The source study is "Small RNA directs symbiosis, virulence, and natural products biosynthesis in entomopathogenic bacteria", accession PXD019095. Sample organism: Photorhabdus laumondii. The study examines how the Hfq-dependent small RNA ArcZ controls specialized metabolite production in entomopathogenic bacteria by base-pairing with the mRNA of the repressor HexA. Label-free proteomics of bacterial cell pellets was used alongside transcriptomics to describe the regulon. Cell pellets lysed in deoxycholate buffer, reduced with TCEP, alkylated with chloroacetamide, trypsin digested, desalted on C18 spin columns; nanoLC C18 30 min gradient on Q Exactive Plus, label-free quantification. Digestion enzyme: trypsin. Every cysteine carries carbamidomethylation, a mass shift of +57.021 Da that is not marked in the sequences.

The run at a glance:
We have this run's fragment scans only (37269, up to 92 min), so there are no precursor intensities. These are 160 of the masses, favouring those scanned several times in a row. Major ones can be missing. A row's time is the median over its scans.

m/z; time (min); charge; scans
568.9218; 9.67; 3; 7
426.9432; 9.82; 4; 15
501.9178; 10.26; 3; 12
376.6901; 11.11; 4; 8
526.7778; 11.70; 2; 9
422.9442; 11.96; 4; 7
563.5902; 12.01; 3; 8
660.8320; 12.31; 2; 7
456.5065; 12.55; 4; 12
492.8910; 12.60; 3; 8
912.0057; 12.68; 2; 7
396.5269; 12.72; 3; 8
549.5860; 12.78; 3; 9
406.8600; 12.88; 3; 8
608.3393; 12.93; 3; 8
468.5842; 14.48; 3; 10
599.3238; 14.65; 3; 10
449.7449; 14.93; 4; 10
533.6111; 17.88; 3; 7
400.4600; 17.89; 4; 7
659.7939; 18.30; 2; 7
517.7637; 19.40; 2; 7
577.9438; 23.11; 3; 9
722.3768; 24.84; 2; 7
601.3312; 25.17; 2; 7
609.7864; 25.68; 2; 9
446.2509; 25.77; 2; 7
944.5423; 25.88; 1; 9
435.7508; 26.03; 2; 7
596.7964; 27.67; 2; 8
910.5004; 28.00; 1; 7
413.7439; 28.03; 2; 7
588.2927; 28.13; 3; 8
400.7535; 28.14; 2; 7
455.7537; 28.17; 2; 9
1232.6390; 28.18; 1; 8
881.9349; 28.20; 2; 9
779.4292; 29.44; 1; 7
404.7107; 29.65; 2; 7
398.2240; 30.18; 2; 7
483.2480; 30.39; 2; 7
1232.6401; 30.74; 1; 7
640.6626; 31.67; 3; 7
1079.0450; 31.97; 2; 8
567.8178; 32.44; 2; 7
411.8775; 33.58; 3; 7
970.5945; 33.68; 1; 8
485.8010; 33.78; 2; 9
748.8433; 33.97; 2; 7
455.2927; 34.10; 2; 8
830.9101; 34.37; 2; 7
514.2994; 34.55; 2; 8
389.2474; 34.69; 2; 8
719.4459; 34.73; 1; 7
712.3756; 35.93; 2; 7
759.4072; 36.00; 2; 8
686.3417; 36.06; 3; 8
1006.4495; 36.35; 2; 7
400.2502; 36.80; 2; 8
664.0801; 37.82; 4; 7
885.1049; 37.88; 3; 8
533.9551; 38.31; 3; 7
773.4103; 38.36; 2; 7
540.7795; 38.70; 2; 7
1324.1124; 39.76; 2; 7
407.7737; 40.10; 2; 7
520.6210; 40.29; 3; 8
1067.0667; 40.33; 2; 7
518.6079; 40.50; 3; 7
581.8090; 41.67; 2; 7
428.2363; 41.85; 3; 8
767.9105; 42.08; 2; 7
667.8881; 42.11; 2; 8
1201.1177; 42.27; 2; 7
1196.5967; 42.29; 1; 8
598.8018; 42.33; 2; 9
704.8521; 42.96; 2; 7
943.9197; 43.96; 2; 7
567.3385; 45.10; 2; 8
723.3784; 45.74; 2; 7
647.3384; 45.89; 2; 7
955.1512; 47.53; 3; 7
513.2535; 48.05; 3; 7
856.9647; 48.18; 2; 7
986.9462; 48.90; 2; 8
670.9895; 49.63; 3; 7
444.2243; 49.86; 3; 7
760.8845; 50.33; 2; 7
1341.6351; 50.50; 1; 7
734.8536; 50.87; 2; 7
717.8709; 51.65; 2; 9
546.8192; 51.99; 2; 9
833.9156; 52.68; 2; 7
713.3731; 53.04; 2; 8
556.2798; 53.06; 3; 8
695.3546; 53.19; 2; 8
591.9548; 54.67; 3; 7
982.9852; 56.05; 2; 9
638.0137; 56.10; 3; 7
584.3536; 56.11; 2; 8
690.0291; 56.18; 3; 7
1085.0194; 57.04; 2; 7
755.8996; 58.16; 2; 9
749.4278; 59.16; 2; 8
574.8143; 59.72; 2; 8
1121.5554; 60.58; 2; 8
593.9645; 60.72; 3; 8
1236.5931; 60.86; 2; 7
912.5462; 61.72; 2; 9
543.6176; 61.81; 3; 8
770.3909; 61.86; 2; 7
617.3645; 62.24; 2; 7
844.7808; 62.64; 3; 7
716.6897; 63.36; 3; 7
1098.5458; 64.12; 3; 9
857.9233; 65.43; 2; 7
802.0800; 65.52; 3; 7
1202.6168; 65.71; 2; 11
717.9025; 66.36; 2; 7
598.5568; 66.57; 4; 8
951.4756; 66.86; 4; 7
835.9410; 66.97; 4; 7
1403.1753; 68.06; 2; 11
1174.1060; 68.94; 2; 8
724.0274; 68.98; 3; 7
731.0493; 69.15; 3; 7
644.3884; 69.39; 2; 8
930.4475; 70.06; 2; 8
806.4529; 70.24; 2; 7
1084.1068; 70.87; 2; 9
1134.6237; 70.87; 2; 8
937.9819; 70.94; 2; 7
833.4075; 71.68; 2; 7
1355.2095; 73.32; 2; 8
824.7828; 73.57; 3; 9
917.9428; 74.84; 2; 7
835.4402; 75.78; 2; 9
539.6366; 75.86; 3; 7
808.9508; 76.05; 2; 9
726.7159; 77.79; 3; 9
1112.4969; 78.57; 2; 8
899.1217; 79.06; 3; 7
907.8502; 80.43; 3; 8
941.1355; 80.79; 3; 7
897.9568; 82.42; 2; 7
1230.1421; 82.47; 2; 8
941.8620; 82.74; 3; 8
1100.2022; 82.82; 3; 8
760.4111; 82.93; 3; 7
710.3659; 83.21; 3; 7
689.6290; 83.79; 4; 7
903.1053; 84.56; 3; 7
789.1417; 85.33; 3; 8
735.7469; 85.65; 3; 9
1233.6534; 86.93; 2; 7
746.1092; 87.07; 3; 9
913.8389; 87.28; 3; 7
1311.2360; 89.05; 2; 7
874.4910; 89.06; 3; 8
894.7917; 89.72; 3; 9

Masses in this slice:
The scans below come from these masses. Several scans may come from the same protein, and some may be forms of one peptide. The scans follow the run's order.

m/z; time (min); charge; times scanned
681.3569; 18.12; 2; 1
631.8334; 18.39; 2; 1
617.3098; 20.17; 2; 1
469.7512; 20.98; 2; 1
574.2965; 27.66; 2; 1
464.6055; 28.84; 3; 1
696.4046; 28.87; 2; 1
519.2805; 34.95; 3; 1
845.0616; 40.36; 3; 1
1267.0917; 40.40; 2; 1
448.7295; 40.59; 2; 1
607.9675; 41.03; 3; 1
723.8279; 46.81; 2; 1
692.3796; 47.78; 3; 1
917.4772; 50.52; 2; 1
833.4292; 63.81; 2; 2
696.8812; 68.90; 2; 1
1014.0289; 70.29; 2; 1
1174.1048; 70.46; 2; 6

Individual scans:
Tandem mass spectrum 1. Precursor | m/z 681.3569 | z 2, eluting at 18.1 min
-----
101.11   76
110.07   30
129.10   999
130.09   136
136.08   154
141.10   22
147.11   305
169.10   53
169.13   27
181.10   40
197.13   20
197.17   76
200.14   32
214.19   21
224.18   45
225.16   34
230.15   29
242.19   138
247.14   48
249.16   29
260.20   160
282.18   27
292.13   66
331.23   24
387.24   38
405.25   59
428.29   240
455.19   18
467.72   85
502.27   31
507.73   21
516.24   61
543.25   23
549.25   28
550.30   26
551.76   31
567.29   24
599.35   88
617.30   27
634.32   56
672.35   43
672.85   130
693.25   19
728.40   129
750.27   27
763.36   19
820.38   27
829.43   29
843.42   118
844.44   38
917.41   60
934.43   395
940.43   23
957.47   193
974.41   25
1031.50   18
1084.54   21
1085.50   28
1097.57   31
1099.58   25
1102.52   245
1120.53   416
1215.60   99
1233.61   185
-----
Ion assignments:
- y1 +K, 147.11
- y2 +I, 260.20
- y3 +A, 331.23
- y4 +P, 428.29
- y6 +GN, 599.35
- y7 +E, 728.40
- y8 +D, 843.42
- y9 +N, 957.47
- y10 +Y, 1120.53
- y11 +L, 1233.61
- b2 +KL, 242.19
- b3 +Y, 405.25
- b5 +ND, 634.32
- b6 +E, 763.36
- b7 +G, 820.38
- b8 +N, 934.43
- b8 2+, 467.72
- b9 2+ +P, 516.24
- b10 +A, 1102.52
- b10 2+, 551.76
- b11 +I, 1215.60
- y1-H2O, 129.10
- y1-NH3, 130.09
- y9-NH3, 940.43
- b2-H2O, 224.18
- b2-NH3, 225.16
- b3-H2O, 387.24
- b4-NH3, 502.27
- b8-NH3, 917.41
- b9-NH3 2+, 507.73
- b10-NH3, 1085.50
- b10-NH3 2+, 543.25
- a1, 101.11
- a2, 214.19
- precursor-H2O 2+, 672.35
- precursor-NH3 2+, 672.85
- int. PA-CO, 141.10
- int. PA, 169.10
- int. PAI, 282.18
- Y immonium, 136.08
- y8 isotope, 844.44
Best match: KLYNDEGNPAIK, probability 99%

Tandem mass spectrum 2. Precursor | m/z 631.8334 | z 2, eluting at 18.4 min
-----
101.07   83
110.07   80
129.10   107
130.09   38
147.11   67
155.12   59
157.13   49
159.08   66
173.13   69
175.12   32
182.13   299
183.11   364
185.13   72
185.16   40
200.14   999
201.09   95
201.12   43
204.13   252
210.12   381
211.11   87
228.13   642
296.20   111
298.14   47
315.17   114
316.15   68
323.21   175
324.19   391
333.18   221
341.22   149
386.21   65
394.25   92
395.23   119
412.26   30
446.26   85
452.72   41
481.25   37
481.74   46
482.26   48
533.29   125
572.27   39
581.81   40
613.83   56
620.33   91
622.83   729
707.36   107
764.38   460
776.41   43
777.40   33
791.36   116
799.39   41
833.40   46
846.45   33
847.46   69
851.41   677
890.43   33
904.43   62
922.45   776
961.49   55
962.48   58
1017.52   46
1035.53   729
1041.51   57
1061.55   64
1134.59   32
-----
Ion assignments:
- y1 +K, 147.11
- y2 +G, 204.13
- y3 +E, 333.18
- y4 +I, 446.26
- y5 +S, 533.29
- y6 +S, 620.33
- y7 +S, 707.36
- y8 +G, 764.38
- y9 +S, 851.41
- y10 +A, 922.45
- y11 +I, 1035.53
- b2 +QV, 228.13
- b3 +I, 341.22
- b4 +A, 412.26
- y1-H2O, 129.10
- y1-NH3, 130.09
- y3-H2O, 315.17
- y3-NH3, 316.15
- y9-H2O, 833.40
- y10-H2O, 904.43
- y10-H2O 2+, 452.72
- y11-H2O, 1017.52
- b2-H2O, 210.12
- b2-NH3, 211.11
- b3-H2O, 323.21
- b3-NH3, 324.19
- b4-H2O, 394.25
- b4-NH3, 395.23
- b5-NH3, 482.26
- a1, 101.07
- a2, 200.14
- precursor-H2O 2+, 622.83
- int. IA-CO, 157.13
- int. AS, 159.08
- int. SI-CO, 173.13
- int. SI-H2O, 183.11
- int. IA, 185.13
- int. SI, 201.12
Best match: QVIASGSSSIEGK, probability 99%

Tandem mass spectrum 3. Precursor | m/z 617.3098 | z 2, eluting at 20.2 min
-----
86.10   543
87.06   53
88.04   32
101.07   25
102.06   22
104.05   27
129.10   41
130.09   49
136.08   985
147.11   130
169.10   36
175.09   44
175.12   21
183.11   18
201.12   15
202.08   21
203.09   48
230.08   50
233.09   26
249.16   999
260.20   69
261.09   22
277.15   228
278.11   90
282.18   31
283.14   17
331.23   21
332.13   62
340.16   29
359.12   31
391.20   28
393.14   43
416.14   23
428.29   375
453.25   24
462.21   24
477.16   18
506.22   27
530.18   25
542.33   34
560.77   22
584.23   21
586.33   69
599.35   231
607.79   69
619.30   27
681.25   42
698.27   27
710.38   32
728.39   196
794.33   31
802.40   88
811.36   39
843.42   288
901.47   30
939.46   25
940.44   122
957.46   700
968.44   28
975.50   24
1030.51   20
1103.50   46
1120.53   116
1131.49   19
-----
Compared with scan 1, this peptide measures about 128.09 Da lighter. Shared peaks include that scan's y2, y3, y4, y6, y7, y8, y9 and y10. Moved by the same mass: that scan's b3 to 277.15 (b2 here), b5 to 506.22 (b4 here).
Ion assignments:
- y1 +K, 147.11
- y2 +I, 260.20
- y3 +A, 331.23
- y4 +P, 428.29
- y5 +N, 542.33
- y6 +G, 599.35
- y7 +E, 728.39
- y8 +D, 843.42
- y9 +N, 957.46
- y10 +Y, 1120.53
- y10 2+, 560.77
- b2 +LY, 277.15
- b3 +N, 391.20
- b4 +D, 506.22
- y1-H2O, 129.10
- y1-NH3, 130.09
- y7-H2O, 710.38
- y9-H2O, 939.46
- y9-NH3, 940.44
- y10-NH3, 1103.50
- a2, 249.16
- int. PA, 169.10
- int. ND-CO, 202.08
- int. ND, 230.08
- int. YN, 278.11
- int. PAI, 282.18
- int. NPA, 283.14
- int. GNPA, 340.16
- int. NDE, 359.12
- int. YND, 393.14
- int. NDEG, 416.14
- L/I immonium, 86.10
- N immonium, 87.06
- D immonium, 88.04
- E immonium, 102.06
- Y immonium, 136.08
Best match: LYNDEGNPAIK, probability 99%

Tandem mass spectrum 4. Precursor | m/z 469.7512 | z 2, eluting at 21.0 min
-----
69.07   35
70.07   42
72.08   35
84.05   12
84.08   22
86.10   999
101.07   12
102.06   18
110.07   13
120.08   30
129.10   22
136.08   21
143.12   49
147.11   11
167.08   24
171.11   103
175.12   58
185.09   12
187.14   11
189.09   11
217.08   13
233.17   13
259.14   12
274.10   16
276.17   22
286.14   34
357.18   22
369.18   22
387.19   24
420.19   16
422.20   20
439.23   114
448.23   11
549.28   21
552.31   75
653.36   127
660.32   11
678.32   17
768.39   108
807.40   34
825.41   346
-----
Ion assignments:
- y1 +R, 175.12
- y2 +T, 276.17
- y3 +Y, 439.23
- y4 +I, 552.31
- y5 +T, 653.36
- y6 +D, 768.39
- y7 +G, 825.41
- b2 +IG, 171.11
- b3 +D, 286.14
- b4 +T, 387.19
- y2-NH3, 259.14
- y3-NH3, 422.20
- y7-H2O, 807.40
- b4-H2O, 369.18
- a2, 143.12
- int. DT-CO, 189.09
- int. DT, 217.08
- int. GDT, 274.10
- L/I immonium, 86.10
- Y immonium, 136.08
Best match: IGDTIYTR, probability 99%

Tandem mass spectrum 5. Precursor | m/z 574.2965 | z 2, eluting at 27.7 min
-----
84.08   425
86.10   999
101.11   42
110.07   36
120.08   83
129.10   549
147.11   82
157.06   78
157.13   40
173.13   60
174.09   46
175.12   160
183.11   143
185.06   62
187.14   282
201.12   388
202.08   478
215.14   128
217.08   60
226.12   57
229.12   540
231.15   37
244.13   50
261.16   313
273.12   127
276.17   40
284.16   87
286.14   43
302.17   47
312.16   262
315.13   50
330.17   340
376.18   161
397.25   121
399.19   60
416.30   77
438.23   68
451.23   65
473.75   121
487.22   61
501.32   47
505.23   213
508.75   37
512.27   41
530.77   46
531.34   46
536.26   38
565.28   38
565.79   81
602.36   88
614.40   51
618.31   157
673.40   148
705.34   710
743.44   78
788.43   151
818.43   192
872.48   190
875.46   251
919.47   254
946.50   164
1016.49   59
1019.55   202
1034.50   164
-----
Ion assignments:
- y1 +K, 147.11
- y2 +N, 261.16
- y3 +D, 376.18
- y4 +E, 505.23
- y5 +I, 618.31
- y6 +S, 705.34
- y7 +L, 818.43
- y8 +T, 919.47
- y9 +D, 1034.50
- b2 +LD, 229.12
- b3 +T, 330.17
- y1-H2O, 129.10
- y2-NH3, 244.13
- y4-H2O, 487.22
- y8-H2O 2+, 451.23
- y9-H2O, 1016.49
- y9-H2O 2+, 508.75
- b3-H2O, 312.16
- b5-H2O, 512.27
- a2, 201.12
- a3, 302.17
- precursor-NH3 2+, 565.79
- int. TL-CO, 187.14
- int. TL, 215.14
- int. DT, 217.08
- K-NH3 immonium, 84.08
- L/I immonium, 86.10
- K immonium, 101.11
Best match: LDTLSIEDNK, probability 99%
Likely also present: KFEELVQVR, 2+, precursor 574.33. Ions: y1 175.12, b2 276.17, y4 501.32, y5 614.40, y6 743.44, y7 872.48, y8 1019.55

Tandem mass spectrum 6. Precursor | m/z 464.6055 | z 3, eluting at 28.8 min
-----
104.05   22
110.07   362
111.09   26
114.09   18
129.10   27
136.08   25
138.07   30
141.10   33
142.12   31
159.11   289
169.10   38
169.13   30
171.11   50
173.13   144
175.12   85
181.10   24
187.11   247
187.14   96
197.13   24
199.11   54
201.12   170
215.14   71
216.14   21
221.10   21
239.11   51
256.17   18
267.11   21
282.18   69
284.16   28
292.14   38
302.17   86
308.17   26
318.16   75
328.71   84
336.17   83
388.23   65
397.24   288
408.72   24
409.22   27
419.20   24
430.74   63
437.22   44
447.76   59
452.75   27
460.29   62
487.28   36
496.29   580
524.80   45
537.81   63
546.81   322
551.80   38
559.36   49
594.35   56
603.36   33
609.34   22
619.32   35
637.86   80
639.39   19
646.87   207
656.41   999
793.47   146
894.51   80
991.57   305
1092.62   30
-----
Ion assignments:
- y1 +R, 175.12
- y4 +ATL, 460.29
- y5 +V, 559.36
- y6 +P, 656.41
- y6 2+, 328.71
- y7 +H, 793.47
- y7 2+, 397.24
- y8 +T, 894.51
- y8 2+, 447.76
- y9 +P, 991.57
- y9 2+, 496.29
- y10 +T, 1092.62
- y10 2+, 546.81
- y11 2+ +L, 603.36
- y12 2+ +S, 646.87
- b2 +VS, 187.11
- y6-NH3, 639.39
- y7-H2O 2+, 388.23
- y9-H2O 2+, 487.28
- y10-H2O 2+, 537.81
- y11-H2O 2+, 594.35
- y12-H2O 2+, 637.86
- b2-H2O, 169.10
- b3-H2O, 282.18
- a2, 159.11
- int. PV-CO, 169.13
- int. VA, 171.11
- int. SL-CO, 173.13
- int. TP-H2O, 181.10
- int. LT-CO, 187.14
- int. PV, 197.13
- int. TP, 199.11
- int. SL, 201.12
- int. LT, 215.14
- int. TH-H2O, 221.10
- int. TH, 239.11
- int. SLT-H2O, 284.16
- int. SLT, 302.17
- int. PTH-H2O, 318.16
- int. PTH, 336.17
- int. TPTH, 437.22
- H immonium, 110.07
Best match: VSLTPTHPVATLR, probability 99%

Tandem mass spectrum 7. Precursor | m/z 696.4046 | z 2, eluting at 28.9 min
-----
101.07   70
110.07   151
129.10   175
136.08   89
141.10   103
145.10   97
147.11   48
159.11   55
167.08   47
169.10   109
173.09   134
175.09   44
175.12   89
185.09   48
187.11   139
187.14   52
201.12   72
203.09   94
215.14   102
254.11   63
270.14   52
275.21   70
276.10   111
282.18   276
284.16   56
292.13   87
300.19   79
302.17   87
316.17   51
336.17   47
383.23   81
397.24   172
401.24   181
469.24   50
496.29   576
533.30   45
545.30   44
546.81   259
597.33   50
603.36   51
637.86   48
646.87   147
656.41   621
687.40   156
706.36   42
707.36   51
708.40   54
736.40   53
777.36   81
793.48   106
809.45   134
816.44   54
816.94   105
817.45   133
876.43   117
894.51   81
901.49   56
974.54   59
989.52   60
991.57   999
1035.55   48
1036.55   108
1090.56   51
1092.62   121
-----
The same neutral mass as scan 6, at another charge and at about the same time. Shared peaks include that scan's y7 2+, y8, y9, y9 2+, y10, y10 2+, y11 2+ and y12 2+.
Ion assignments:
- y1 +R, 175.12
- y6, 656.41
- y7 +H, 793.48
- y7 2+, 397.24
- y8 +T, 894.51
- y9 +P, 991.57
- y9 2+, 496.29
- y10 +T, 1092.62
- y10 2+, 546.81
- y11 2+ +L, 603.36
- y12 2+ +S, 646.87
- b2 +VS, 187.11
- b3 +L, 300.19
- b4 +T, 401.24
- b7 +PTH, 736.40
- y9-NH3, 974.54
- y12-H2O 2+, 637.86
- b2-H2O, 169.10
- b3-H2O, 282.18
- b4-H2O, 383.23
- a2, 159.11
- a7, 708.40
- precursor-H2O 2+, 687.40
- int. AT-CO, 145.10
- int. AT, 173.09
- int. LT-CO, 187.14
- int. SL, 201.12
- int. LT, 215.14
- int. SLT-H2O, 284.16
- int. SLT, 302.17
- int. PTH, 336.17
- H immonium, 110.07
Best match: VSLTPTHPVATLR, probability 99%
Likely also present: MAIYQVPSSPAPATAQKPEPPPQDKK, 4+, precursor 694.86. Ions: y1 147.11, b2 203.09, y2 275.21, b3 316.17, b6 706.36, y7 809.45, y9 1035.55

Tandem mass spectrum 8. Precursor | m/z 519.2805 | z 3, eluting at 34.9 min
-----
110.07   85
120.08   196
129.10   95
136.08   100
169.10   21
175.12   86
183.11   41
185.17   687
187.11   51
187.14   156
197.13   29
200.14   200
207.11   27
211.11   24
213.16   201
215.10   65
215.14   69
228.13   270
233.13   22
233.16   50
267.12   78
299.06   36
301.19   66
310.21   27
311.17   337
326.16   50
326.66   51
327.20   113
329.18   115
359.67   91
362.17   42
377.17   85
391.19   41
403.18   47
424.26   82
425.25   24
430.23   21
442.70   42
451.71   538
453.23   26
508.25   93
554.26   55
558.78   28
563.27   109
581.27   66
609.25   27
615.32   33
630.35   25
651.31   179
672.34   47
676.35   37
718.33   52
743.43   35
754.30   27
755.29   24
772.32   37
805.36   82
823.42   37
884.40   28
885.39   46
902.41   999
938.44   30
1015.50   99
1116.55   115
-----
Ion assignments:
- y1 +R, 175.12
- y5, 581.27
- y6 +H, 718.33
- y6 2+, 359.67
- y7 +S, 805.36
- y7 2+, 403.18
- y8 +P, 902.41
- y8 2+, 451.71
- y9 +I, 1015.50
- y9 2+, 508.25
- y10 +T, 1116.55
- y10 2+, 558.78
- y11 2+ +L, 615.32
- y12 2+ +N, 672.34
- b2 +VI, 213.16
- b3 +N, 327.20
- y8-H2O, 884.40
- y8-NH3, 885.39
- y8-H2O 2+, 442.70
- a2, 185.17
- int. LT-CO, 187.14
- int. LT-H2O, 197.13
- int. IN-CO, 200.14
- int. LT, 215.14
- int. IN, 228.13
- int. NLT-H2O, 311.17
- int. NLT, 329.18
- H immonium, 110.07
- Y immonium, 136.08
Best match: VINLTIPSHEGGYR, probability 99%

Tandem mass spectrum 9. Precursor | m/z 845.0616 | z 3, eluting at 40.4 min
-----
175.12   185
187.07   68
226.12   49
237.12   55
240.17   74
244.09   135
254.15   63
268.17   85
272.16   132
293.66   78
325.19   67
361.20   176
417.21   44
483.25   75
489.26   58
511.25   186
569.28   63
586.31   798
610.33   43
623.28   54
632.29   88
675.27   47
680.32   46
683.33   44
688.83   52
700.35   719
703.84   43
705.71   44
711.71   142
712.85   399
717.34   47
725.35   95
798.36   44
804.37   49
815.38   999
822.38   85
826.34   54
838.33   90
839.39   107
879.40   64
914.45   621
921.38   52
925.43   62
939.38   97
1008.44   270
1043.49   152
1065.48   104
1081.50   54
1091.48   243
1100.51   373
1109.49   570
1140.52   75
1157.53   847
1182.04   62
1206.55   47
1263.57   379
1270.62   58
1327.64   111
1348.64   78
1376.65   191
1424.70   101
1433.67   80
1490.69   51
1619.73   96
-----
Ion assignments:
- y1 +R, 175.12
- y2 +W, 361.20
- y3 +Q, 489.26
- y4 +P, 586.31
- y4 2+, 293.66
- y5 +N, 700.35
- y6 +D, 815.38
- y7 +V, 914.45
- y8 +E, 1043.49
- y9 +G, 1100.51
- y10 +G, 1157.53
- y11 +L, 1270.62
- y12 +G, 1327.64
- y13 +P, 1424.70
- y13 2+, 712.85
- y21 2+, 1182.04
- b3 +GIT, 272.16
- b7, 822.38
- b8 +G, 879.40
- b9 +E, 1008.44
- b10 +T, 1109.49
- b11 +P, 1206.55
- b12 +G, 1263.57
- b12 2+, 632.29
- b13 +L, 1376.65
- b13 2+, 688.83
- b14 +G, 1433.67
- b14 2+, 717.34
- b15 +G, 1490.69
- b16 +E, 1619.73
- y4-NH3, 569.28
- y5-NH3, 683.33
- y6-NH3, 798.36
- y10-NH3, 1140.52
- y13-H2O 2+, 703.84
- b3-H2O, 254.15
- b4-H2O, 417.21
- b7-H2O, 804.37
- b10-H2O, 1091.48
- b12-H2O 2+, 623.28
- a10, 1081.50
- precursor-NH3 3+, 839.39
- int. GE, 187.07
- int. PQ, 226.12
- int. GGE, 244.09
- int. PGL, 268.17
- int. PGLG, 325.19
- int. PGLGGE, 511.25
Best match: GITYYSHGETPGLGGEVDNPQWR, probability 99%

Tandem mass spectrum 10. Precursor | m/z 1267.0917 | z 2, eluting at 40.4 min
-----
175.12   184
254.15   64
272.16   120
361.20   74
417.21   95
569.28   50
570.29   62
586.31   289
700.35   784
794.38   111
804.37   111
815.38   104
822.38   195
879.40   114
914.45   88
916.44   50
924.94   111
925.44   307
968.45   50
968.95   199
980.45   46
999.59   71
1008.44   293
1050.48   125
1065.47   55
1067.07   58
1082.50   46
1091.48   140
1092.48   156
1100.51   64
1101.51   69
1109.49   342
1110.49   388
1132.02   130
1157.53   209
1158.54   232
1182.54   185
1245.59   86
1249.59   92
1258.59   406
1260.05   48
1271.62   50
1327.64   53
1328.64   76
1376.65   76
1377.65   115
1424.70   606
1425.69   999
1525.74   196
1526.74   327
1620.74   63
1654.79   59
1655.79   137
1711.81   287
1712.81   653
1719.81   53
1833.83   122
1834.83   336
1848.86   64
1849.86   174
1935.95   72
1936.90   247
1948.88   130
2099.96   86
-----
The same neutral mass as scan 9, at another charge and at about the same time. The peaks in common include scan 9's y4, y5, y6, y7, y9, y10, y12 and y13.
Ion assignments:
- y1 +R, 175.12
- y2 +W, 361.20
- y4 +PQ, 586.31
- y5 +N, 700.35
- y6 +D, 815.38
- y7 +V, 914.45
- y9 +GE, 1100.51
- y10 +G, 1157.53
- y12 +GL, 1327.64
- y13 +P, 1424.70
- y14 +T, 1525.74
- y15 +E, 1654.79
- y16 +G, 1711.81
- y17 +H, 1848.86
- y17 2+, 924.94
- y18 2+ +S, 968.45
- b3 +GIT, 272.16
- b7, 822.38
- b8 +G, 879.40
- b9 +E, 1008.44
- b10 +T, 1109.49
- b13 +PGL, 1376.65
- b18, 1833.83
- y4-NH3, 569.28
- y9-H2O, 1082.50
- b3-H2O, 254.15
- b4-H2O, 417.21
- b7-H2O, 804.37
- b10-H2O, 1091.48
- a7, 794.38
- a9, 980.45
- b10-H2O isotope, 1092.48
- y9 isotope, 1101.51
- b10 isotope, 1110.49
- y10 isotope, 1158.54
- y12 isotope, 1328.64
- b13 isotope, 1377.65
- y13 isotope, 1425.69
- y14 isotope, 1526.74
Best match: GITYYSHGETPGLGGEVDNPQWR, probability 99%

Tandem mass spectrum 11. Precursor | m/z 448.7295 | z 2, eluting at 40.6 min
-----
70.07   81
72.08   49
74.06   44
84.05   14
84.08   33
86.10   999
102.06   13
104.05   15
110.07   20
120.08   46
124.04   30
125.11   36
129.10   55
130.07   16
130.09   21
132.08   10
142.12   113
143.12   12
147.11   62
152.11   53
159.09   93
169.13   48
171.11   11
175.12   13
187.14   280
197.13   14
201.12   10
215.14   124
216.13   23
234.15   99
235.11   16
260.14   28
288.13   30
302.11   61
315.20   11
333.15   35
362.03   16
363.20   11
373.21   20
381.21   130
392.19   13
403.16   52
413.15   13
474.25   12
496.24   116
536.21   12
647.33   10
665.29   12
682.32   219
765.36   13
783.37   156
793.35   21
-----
Ion assignments:
- y1 +K, 147.11
- y2 +S, 234.15
- y3 +F, 381.21
- y4 +D, 496.24
- y5 +W, 682.32
- y6 +T, 783.37
- y6 2+, 392.19
- b2 +LT, 215.14
- y1-H2O, 129.10
- y1-NH3, 130.09
- y2-H2O, 216.13
- y3-H2O, 363.20
- y5-NH3, 665.29
- y5-NH3 2+, 333.15
- y6-H2O, 765.36
- b2-H2O, 197.13
- a2, 187.14
- int. FS, 235.11
- int. TW-CO, 260.14
- int. TW, 288.13
- int. WD, 302.11
- int. TWD, 403.16
- int. WDFS, 536.21
- T immonium, 74.06
- K-NH3 immonium, 84.08
- L/I immonium, 86.10
- F immonium, 120.08
- W immonium, 159.09
Best match: LTWDFSK, probability 99%

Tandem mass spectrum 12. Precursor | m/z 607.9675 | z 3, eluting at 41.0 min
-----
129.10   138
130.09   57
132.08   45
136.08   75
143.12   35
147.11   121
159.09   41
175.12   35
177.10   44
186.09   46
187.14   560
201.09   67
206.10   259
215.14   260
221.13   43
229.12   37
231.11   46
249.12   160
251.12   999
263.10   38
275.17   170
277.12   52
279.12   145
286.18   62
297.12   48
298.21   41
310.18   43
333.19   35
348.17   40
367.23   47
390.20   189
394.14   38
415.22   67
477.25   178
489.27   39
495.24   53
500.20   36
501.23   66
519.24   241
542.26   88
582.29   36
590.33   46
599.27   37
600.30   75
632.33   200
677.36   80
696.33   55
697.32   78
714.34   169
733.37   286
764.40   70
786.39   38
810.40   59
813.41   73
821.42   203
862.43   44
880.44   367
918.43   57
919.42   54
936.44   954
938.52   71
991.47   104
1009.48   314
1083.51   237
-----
Ion assignments: -
Best match: none found
Seems to contain ions of: MFDGSSISGWK, 2+, precursor 607.78. Ions: y1 147.11, b2 279.12, y2 333.19, b3 394.14, y4 477.25, y5 590.33, y6 677.36, y7 764.40, y8 821.42, y9 936.44, y10 1083.51

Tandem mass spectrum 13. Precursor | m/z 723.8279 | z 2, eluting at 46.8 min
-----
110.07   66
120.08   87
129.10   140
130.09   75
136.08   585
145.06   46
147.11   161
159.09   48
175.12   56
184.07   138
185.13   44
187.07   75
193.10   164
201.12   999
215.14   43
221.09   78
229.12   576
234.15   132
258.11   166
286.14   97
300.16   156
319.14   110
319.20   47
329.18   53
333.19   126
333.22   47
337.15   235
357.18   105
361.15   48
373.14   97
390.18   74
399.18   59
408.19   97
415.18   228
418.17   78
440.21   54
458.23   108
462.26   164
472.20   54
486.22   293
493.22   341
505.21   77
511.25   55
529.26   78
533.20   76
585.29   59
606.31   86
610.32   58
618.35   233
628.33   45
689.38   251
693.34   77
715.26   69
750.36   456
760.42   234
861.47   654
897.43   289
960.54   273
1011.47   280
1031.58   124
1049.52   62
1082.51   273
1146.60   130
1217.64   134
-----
Ion assignments:
- y1 +K, 147.11
- y2 +W, 333.19
- y3 +C, 493.22
- y4 +I, 606.31
- y5 +S, 693.34
- y6 +G, 750.36
- y7 +F, 897.43
- y8 +N, 1011.47
- y9 +A, 1082.51
- b2 +GS, 145.06
- y1-H2O, 129.10
- y1-NH3, 130.09
- y7-H2O 2+, 440.21
- b3-H2O, 184.07
- b5-H2O, 418.17
- b6-NH3, 533.20
- int. NFG, 319.14
- int. SIC, 361.15
- int. ANFG, 390.18
- F immonium, 120.08
- Y immonium, 136.08
- W immonium, 159.09
Best match: GSGYANFGSICWK, probability 99%
Likely also present: DIADAVTAAGVEVSK, 2+, precursor 723.38. Ions: b2 229.12, y2 234.15, b3 300.16, y3 333.22, b4 415.18, y4 462.26, b5 486.22, b6 585.29, y6 618.35, y7 689.38, y8 760.42, y9 861.47, y10 960.54, y11 1031.58, y12 1146.60, y13 1217.64

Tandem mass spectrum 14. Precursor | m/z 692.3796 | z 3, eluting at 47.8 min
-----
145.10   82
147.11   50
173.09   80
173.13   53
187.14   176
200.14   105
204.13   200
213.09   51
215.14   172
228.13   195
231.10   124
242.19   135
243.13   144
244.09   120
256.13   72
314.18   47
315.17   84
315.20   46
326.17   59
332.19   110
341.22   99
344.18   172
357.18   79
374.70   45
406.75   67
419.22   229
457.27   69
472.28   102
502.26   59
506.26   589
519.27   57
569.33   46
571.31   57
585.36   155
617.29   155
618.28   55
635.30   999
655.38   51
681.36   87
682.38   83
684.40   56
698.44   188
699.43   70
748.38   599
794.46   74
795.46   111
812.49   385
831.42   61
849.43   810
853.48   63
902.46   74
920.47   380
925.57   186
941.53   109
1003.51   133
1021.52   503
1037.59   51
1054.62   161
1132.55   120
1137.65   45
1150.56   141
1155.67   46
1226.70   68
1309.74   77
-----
Ion assignments:
- y1 +K, 147.11
- y2 +G, 204.13
- y3 +Q, 332.19
- y4 +S, 419.22
- y5 +S, 506.26
- y6 +E, 635.30
- y7 +L, 748.38
- y7 2+, 374.70
- y8 +T, 849.43
- y9 +A, 920.47
- y10 +T, 1021.52
- y11 +E, 1150.56
- b2 +IK, 242.19
- b4 +TE, 472.28
- b5 +L, 585.36
- b6 +L, 698.44
- b7 +N, 812.49
- b7 2+, 406.75
- b8 +L, 925.57
- b9 +E, 1054.62
- b10 +T, 1155.67
- b11 +A, 1226.70
- y3-H2O, 314.18
- y3-NH3, 315.17
- y6-H2O, 617.29
- y8-H2O, 831.42
- y9-H2O, 902.46
- y10-H2O, 1003.51
- y10-H2O 2+, 502.26
- y11-H2O, 1132.55
- b7-NH3, 795.46
- b9-NH3, 1037.59
- b10-H2O, 1137.65
- b10-H2O 2+, 569.33
- b12-H2O, 1309.74
- b12-H2O 2+, 655.38
- int. TA-CO, 145.10
- int. TA, 173.09
- int. TL-CO, 187.14
- int. LN-CO, 200.14
- int. TE-H2O, 213.09
- int. TL, 215.14
- int. LN, 228.13
- int. TE, 231.10
- int. EL, 243.13
- int. TEL-H2O, 326.17
- int. LLN, 341.22
- int. TEL, 344.18
- int. TELL, 457.27
- y6-H2O isotope, 618.28
Best match: IKTELLNLETATLESSQGK, probability 99%
Likely also present: DQLQEGEYGLFLGTAHPAK, 3+, precursor 692.01. Ions: b2 244.09, y3 315.20, b3 357.18, y7 681.36, y9 941.53

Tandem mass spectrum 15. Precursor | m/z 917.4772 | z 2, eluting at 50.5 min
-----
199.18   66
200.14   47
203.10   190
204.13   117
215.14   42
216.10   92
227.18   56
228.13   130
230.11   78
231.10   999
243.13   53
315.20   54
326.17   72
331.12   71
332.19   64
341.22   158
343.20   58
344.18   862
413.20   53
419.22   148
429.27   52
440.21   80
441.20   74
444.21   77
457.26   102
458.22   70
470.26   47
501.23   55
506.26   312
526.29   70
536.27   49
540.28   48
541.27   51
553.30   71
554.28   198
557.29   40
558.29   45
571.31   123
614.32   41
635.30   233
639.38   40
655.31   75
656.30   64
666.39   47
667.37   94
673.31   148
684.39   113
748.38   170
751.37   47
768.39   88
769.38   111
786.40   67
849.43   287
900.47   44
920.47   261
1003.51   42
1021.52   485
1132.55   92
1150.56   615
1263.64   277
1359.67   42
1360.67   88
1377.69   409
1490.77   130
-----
Relative to scan 14, the neutral mass is about 241.18 Da lighter. The peaks in common include that scan's y4, y5, y6, y7, y8, y9, y10 and y11. Moved by the same mass: scan 14's b4 to 231.10 (b2 here), b5 to 344.18 (b3 here), b6 to 457.26 (b4 here), b7 to 571.31 (b5 here), b8 to 684.39 (b6 here).
Ion assignments:
- y2 +GK, 204.13
- y3 +Q, 332.19
- y4 +S, 419.22
- y5 +S, 506.26
- y6 +E, 635.30
- y7 +L, 748.38
- y8 +T, 849.43
- y9 +A, 920.47
- y10 +T, 1021.52
- y11 +E, 1150.56
- y12 +L, 1263.64
- y13 +N, 1377.69
- y14 +L, 1490.77
- b2 +TE, 231.10
- b3 +L, 344.18
- b4 +L, 457.26
- b5 +N, 571.31
- b6 +L, 684.39
- y10-H2O, 1003.51
- y11-H2O, 1132.55
- y13-H2O, 1359.67
- y13-NH3, 1360.67
- b3-H2O, 326.17
- b5-H2O, 553.30
- b5-NH3, 554.28
- b6-H2O, 666.39
- b6-NH3, 667.37
- a2, 203.10
- a4, 429.27
- int. LL-CO, 199.18
- int. LN-CO, 200.14
- int. TL, 215.14
- int. SQ, 216.10
- int. LL, 227.18
- int. LN, 228.13
- int. EL, 243.13
- int. LLN, 341.22
- int. NLET, 458.22
- int. ELLN, 470.26
Best match: TELLNLETATLESSQGK, probability 99%

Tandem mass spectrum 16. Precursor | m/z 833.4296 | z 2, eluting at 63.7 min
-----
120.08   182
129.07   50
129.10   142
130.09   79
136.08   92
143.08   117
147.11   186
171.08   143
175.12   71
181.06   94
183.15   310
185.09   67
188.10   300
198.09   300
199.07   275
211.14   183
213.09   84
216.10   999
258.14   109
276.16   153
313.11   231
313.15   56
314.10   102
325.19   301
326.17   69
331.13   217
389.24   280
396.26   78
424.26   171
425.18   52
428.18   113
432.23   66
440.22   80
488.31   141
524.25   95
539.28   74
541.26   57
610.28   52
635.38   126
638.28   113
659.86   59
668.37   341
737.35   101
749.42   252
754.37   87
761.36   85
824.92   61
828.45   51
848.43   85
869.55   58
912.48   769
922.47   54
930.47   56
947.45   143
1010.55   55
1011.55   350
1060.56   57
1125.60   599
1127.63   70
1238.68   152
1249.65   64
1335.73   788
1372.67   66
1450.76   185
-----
Ion assignments:
- y1 +K, 147.11
- y2 +E, 276.16
- y3 +L, 389.24
- y4 +V, 488.31
- y5 +F, 635.38
- y6 +N, 749.42
- y7 +Y, 912.48
- y8 +V, 1011.55
- y9 +N, 1125.60
- y10 +L, 1238.68
- y11 +P, 1335.73
- y11 2+, 668.37
- y12 +D, 1450.76
- b2 +NT, 216.10
- b3 +D, 331.13
- b4 +P, 428.18
- b5 +L, 541.26
- b7 +NV, 754.37
- y1-H2O, 129.10
- y1-NH3, 130.09
- y2-H2O, 258.14
- y11-NH3 2+, 659.86
- b2-H2O, 198.09
- b2-NH3, 199.07
- b3-H2O, 313.11
- b3-NH3, 314.10
- b6-NH3, 638.28
- b7-NH3, 737.35
- a2, 188.10
- precursor-NH3 2+, 824.92
- int. PL-CO, 183.15
- int. DP-CO, 185.09
- int. PL, 211.14
- int. DP, 213.09
- int. PLN, 325.19
- int. DPL, 326.17
- int. PLNV, 424.26
- int. YNF, 425.18
- int. DPLN, 440.22
- int. VYNF, 524.25
- F immonium, 120.08
- Y immonium, 136.08
Best match: NTDPLNVYNFVLEK, probability 99%
Likely also present: KLSIGDDVISVPSQIWSQNPMGK, 3+, precursor 833.77. Ions: y4 432.23, y7 761.36, b8 828.45, y8 947.45, b11 1127.63, y12 1372.67

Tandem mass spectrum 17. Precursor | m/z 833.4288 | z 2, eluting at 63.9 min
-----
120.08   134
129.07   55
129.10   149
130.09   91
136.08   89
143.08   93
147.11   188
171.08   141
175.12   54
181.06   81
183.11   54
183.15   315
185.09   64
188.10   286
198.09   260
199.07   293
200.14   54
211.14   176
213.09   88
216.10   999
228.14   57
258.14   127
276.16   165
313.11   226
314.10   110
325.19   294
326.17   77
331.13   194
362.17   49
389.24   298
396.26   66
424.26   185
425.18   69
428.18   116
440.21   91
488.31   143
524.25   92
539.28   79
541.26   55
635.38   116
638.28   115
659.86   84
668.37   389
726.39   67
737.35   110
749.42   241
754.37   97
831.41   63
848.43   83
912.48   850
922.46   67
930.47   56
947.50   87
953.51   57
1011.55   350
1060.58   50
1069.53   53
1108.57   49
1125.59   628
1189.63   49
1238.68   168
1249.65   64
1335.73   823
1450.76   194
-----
Same precursor as scan 16 and at about the same time. The peaks in common include that scan's y6, y7, y8, y9, y10, y11, y11 2+ and y12.
Ion assignments:
- y1 +K, 147.11
- y2 +E, 276.16
- y3 +L, 389.24
- y4 +V, 488.31
- y5 +F, 635.38
- y6 +N, 749.42
- y7 +Y, 912.48
- y8 +V, 1011.55
- y9 +N, 1125.59
- y10 +L, 1238.68
- y11 +P, 1335.73
- y11 2+, 668.37
- y12 +D, 1450.76
- b2 +NT, 216.10
- b3 +D, 331.13
- b4 +P, 428.18
- b5 +L, 541.26
- b7 +NV, 754.37
- y1-H2O, 129.10
- y1-NH3, 130.09
- y2-H2O, 258.14
- y9-NH3, 1108.57
- y11-NH3 2+, 659.86
- b2-H2O, 198.09
- b2-NH3, 199.07
- b3-H2O, 313.11
- b3-NH3, 314.10
- b6-NH3, 638.28
- b7-NH3, 737.35
- a2, 188.10
- a7, 726.39
- int. PL-CO, 183.15
- int. DP-CO, 185.09
- int. LN-CO, 200.14
- int. PL, 211.14
- int. DP, 213.09
- int. LN, 228.14
- int. PLN, 325.19
- int. DPL, 326.17
- int. PLNV, 424.26
- int. YNF, 425.18
- int. DPLN, 440.21
- int. VYNF, 524.25
- F immonium, 120.08
- Y immonium, 136.08
Best match: NTDPLNVYNFVLEK, probability 99%

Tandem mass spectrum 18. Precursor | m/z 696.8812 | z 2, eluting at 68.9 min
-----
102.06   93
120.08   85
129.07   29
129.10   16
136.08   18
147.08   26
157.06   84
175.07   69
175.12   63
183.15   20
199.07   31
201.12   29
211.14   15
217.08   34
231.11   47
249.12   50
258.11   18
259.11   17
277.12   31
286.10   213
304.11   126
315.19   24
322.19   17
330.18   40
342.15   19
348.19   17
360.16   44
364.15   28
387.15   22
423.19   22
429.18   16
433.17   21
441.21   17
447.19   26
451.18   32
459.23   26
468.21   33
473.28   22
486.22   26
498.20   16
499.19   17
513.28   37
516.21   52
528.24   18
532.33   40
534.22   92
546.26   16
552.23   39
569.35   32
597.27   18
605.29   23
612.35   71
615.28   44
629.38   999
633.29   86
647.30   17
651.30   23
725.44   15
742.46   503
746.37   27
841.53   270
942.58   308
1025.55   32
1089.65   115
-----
Ion assignments:
- y1 +R, 175.12
- y2 +F, 322.19
- y4 +PL, 532.33
- y5 +P, 629.38
- y6 +L, 742.46
- y7 +V, 841.53
- y8 +T, 942.58
- y9 +F, 1089.65
- b2 +SS, 175.07
- b3 +E, 304.11
- b4 +F, 451.18
- b5 +T, 552.23
- b6 +V, 651.30
- y5-NH3, 612.35
- y6-NH3, 725.44
- b2-H2O, 157.06
- b3-H2O, 286.10
- b4-H2O, 433.17
- b5-H2O, 534.22
- b6-H2O, 633.29
- b7-H2O, 746.37
- a2, 147.08
- a4, 423.19
- int. LP-CO, 183.15
- int. SE-H2O, 199.07
- int. TV, 201.12
- int. LP, 211.14
- int. SE, 217.08
- int. FT-H2O, 231.11
- int. FT, 249.12
- int. EF-H2O, 259.11
- int. EF, 277.12
- int. FTV-H2O, 330.18
- int. FTV, 348.19
- int. SEF, 364.15
- E immonium, 102.06
- F immonium, 120.08
Best match: SSEFTVLPPLFR, probability 99%

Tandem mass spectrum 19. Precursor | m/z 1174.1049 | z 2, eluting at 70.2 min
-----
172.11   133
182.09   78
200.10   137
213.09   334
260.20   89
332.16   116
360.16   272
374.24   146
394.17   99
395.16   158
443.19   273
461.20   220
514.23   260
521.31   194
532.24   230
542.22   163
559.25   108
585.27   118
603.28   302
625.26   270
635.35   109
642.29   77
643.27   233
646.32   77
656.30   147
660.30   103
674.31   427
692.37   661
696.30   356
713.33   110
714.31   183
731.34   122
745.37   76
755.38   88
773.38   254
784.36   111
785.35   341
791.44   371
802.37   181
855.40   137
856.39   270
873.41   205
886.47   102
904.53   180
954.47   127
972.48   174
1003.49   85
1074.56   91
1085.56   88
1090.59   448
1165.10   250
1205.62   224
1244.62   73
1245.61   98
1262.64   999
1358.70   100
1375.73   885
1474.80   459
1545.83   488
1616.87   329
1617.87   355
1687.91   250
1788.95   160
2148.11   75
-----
Ion assignments: -
Best match: no confident match

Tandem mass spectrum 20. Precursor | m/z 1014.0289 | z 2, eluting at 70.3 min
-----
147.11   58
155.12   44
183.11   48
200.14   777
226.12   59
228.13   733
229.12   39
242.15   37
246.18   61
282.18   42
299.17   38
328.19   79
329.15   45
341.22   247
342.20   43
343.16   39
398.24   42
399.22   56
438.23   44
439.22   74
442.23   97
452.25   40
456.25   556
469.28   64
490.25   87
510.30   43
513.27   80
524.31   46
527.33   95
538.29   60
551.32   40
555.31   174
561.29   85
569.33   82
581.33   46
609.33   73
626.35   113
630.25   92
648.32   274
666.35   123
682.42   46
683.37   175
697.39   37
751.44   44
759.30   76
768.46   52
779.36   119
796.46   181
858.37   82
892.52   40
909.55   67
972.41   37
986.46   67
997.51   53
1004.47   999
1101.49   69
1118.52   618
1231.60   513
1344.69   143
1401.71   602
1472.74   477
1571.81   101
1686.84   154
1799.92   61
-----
Ion assignments:
- y1 +K, 147.11
- y2 +V, 246.18
- y4 +DE, 490.25
- y5 +A, 561.29
- y6 +S, 648.32
- y7 +M, 779.36
- y9 +PQ, 1004.47
- y10 +N, 1118.52
- y11 +L, 1231.60
- y12 +L, 1344.69
- y13 +G, 1401.71
- y14 +A, 1472.74
- y15 +V, 1571.81
- y16 +D, 1686.84
- y17 +L, 1799.92
- b2 +NI, 228.13
- b3 +L, 341.22
- b4 +D, 456.25
- b5 +V, 555.31
- b6 +A, 626.35
- b7 +G, 683.37
- b8 +L, 796.46
- b9 +L, 909.55
- y9-H2O, 986.46
- y10-NH3, 1101.49
- b4-H2O, 438.23
- b4-NH3, 439.22
- b5-NH3, 538.29
- b6-NH3, 609.33
- b7-NH3, 666.35
- b9-NH3, 892.52
- a2, 200.14
- a5, 527.33
- a8, 768.46
- int. PQ, 226.12
- int. LD, 229.12
- int. AGL, 242.15
- int. LDV, 328.19
- int. ILD, 342.20
- int. DVAG, 343.16
- int. GLLN, 398.24
- int. LDVA, 399.22
- int. PQMSAD, 630.25
Best match: NILDVAGLLNPQMSADEVK, probability 99%

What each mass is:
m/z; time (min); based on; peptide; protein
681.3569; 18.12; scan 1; KLYNDEGNPAIK; nqrC
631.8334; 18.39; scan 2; QVIASGSSSIEGK; Hint domain-containing protein (A0A6L9JRE8)
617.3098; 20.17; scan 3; LYNDEGNPAIK; nqrC
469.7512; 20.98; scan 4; IGDTIYTR; Hint domain-containing protein (A0A6L9JRE8)
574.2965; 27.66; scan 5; LDTLSIEDNK; Hint domain-containing protein (A0A6L9JRE8)
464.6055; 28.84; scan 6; VSLTPTHPVATLR; Hint domain-containing protein (A0A6L9JRE8)
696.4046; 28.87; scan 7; VSLTPTHPVATLR; Hint domain-containing protein (A0A6L9JRE8)
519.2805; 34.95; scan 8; VINLTIPSHEGGYR; Hint domain-containing protein (A0A6L9JRE8)
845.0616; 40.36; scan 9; GITYYSHGETPGLGGEVDNPQWR; nqrC
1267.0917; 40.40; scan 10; GITYYSHGETPGLGGEVDNPQWR; nqrC
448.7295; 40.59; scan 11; LTWDFSK; Hint domain-containing protein (A0A6L9JRE8)
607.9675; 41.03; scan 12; unknown; -
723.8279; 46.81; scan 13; GSGYANFGSICWK; Hint domain-containing protein (A0A6L9JRE8)
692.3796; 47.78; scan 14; IKTELLNLETATLESSQGK; nqrC
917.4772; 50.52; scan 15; TELLNLETATLESSQGK; nqrC
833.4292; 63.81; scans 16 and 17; NTDPLNVYNFVLEK; Hint domain-containing protein (A0A6L9JRE8)
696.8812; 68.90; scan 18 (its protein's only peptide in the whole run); SSEFTVLPPLFR; Fimbria/pilus periplasmic chaperone (A0A6L9JHZ2) (rests on one peptide)
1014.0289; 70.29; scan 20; NILDVAGLLNPQMSADEVK; nqrC
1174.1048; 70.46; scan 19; unknown; -

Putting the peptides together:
- Scans 1, 3, 9, 10, 14, 15 and 20: 6 peptides of Na(+)-translocating NADH-quinone reductase subunit C (nqrC, A0A6L9JL20). These scans cover residues 52-70, 77-95, 170-192 and 199-210 of its 265 residues.
- Scans 2, 4, 5, 6, 7, 8, 11, 13, 16 and 17: 8 peptides of Hint domain-containing protein (GPY51_18080, A0A6L9JRE8). These scans cover residues 27-36, 53-66, 166-178, 374-393, 506-518, 528-535 and 548-561 of its 595 residues.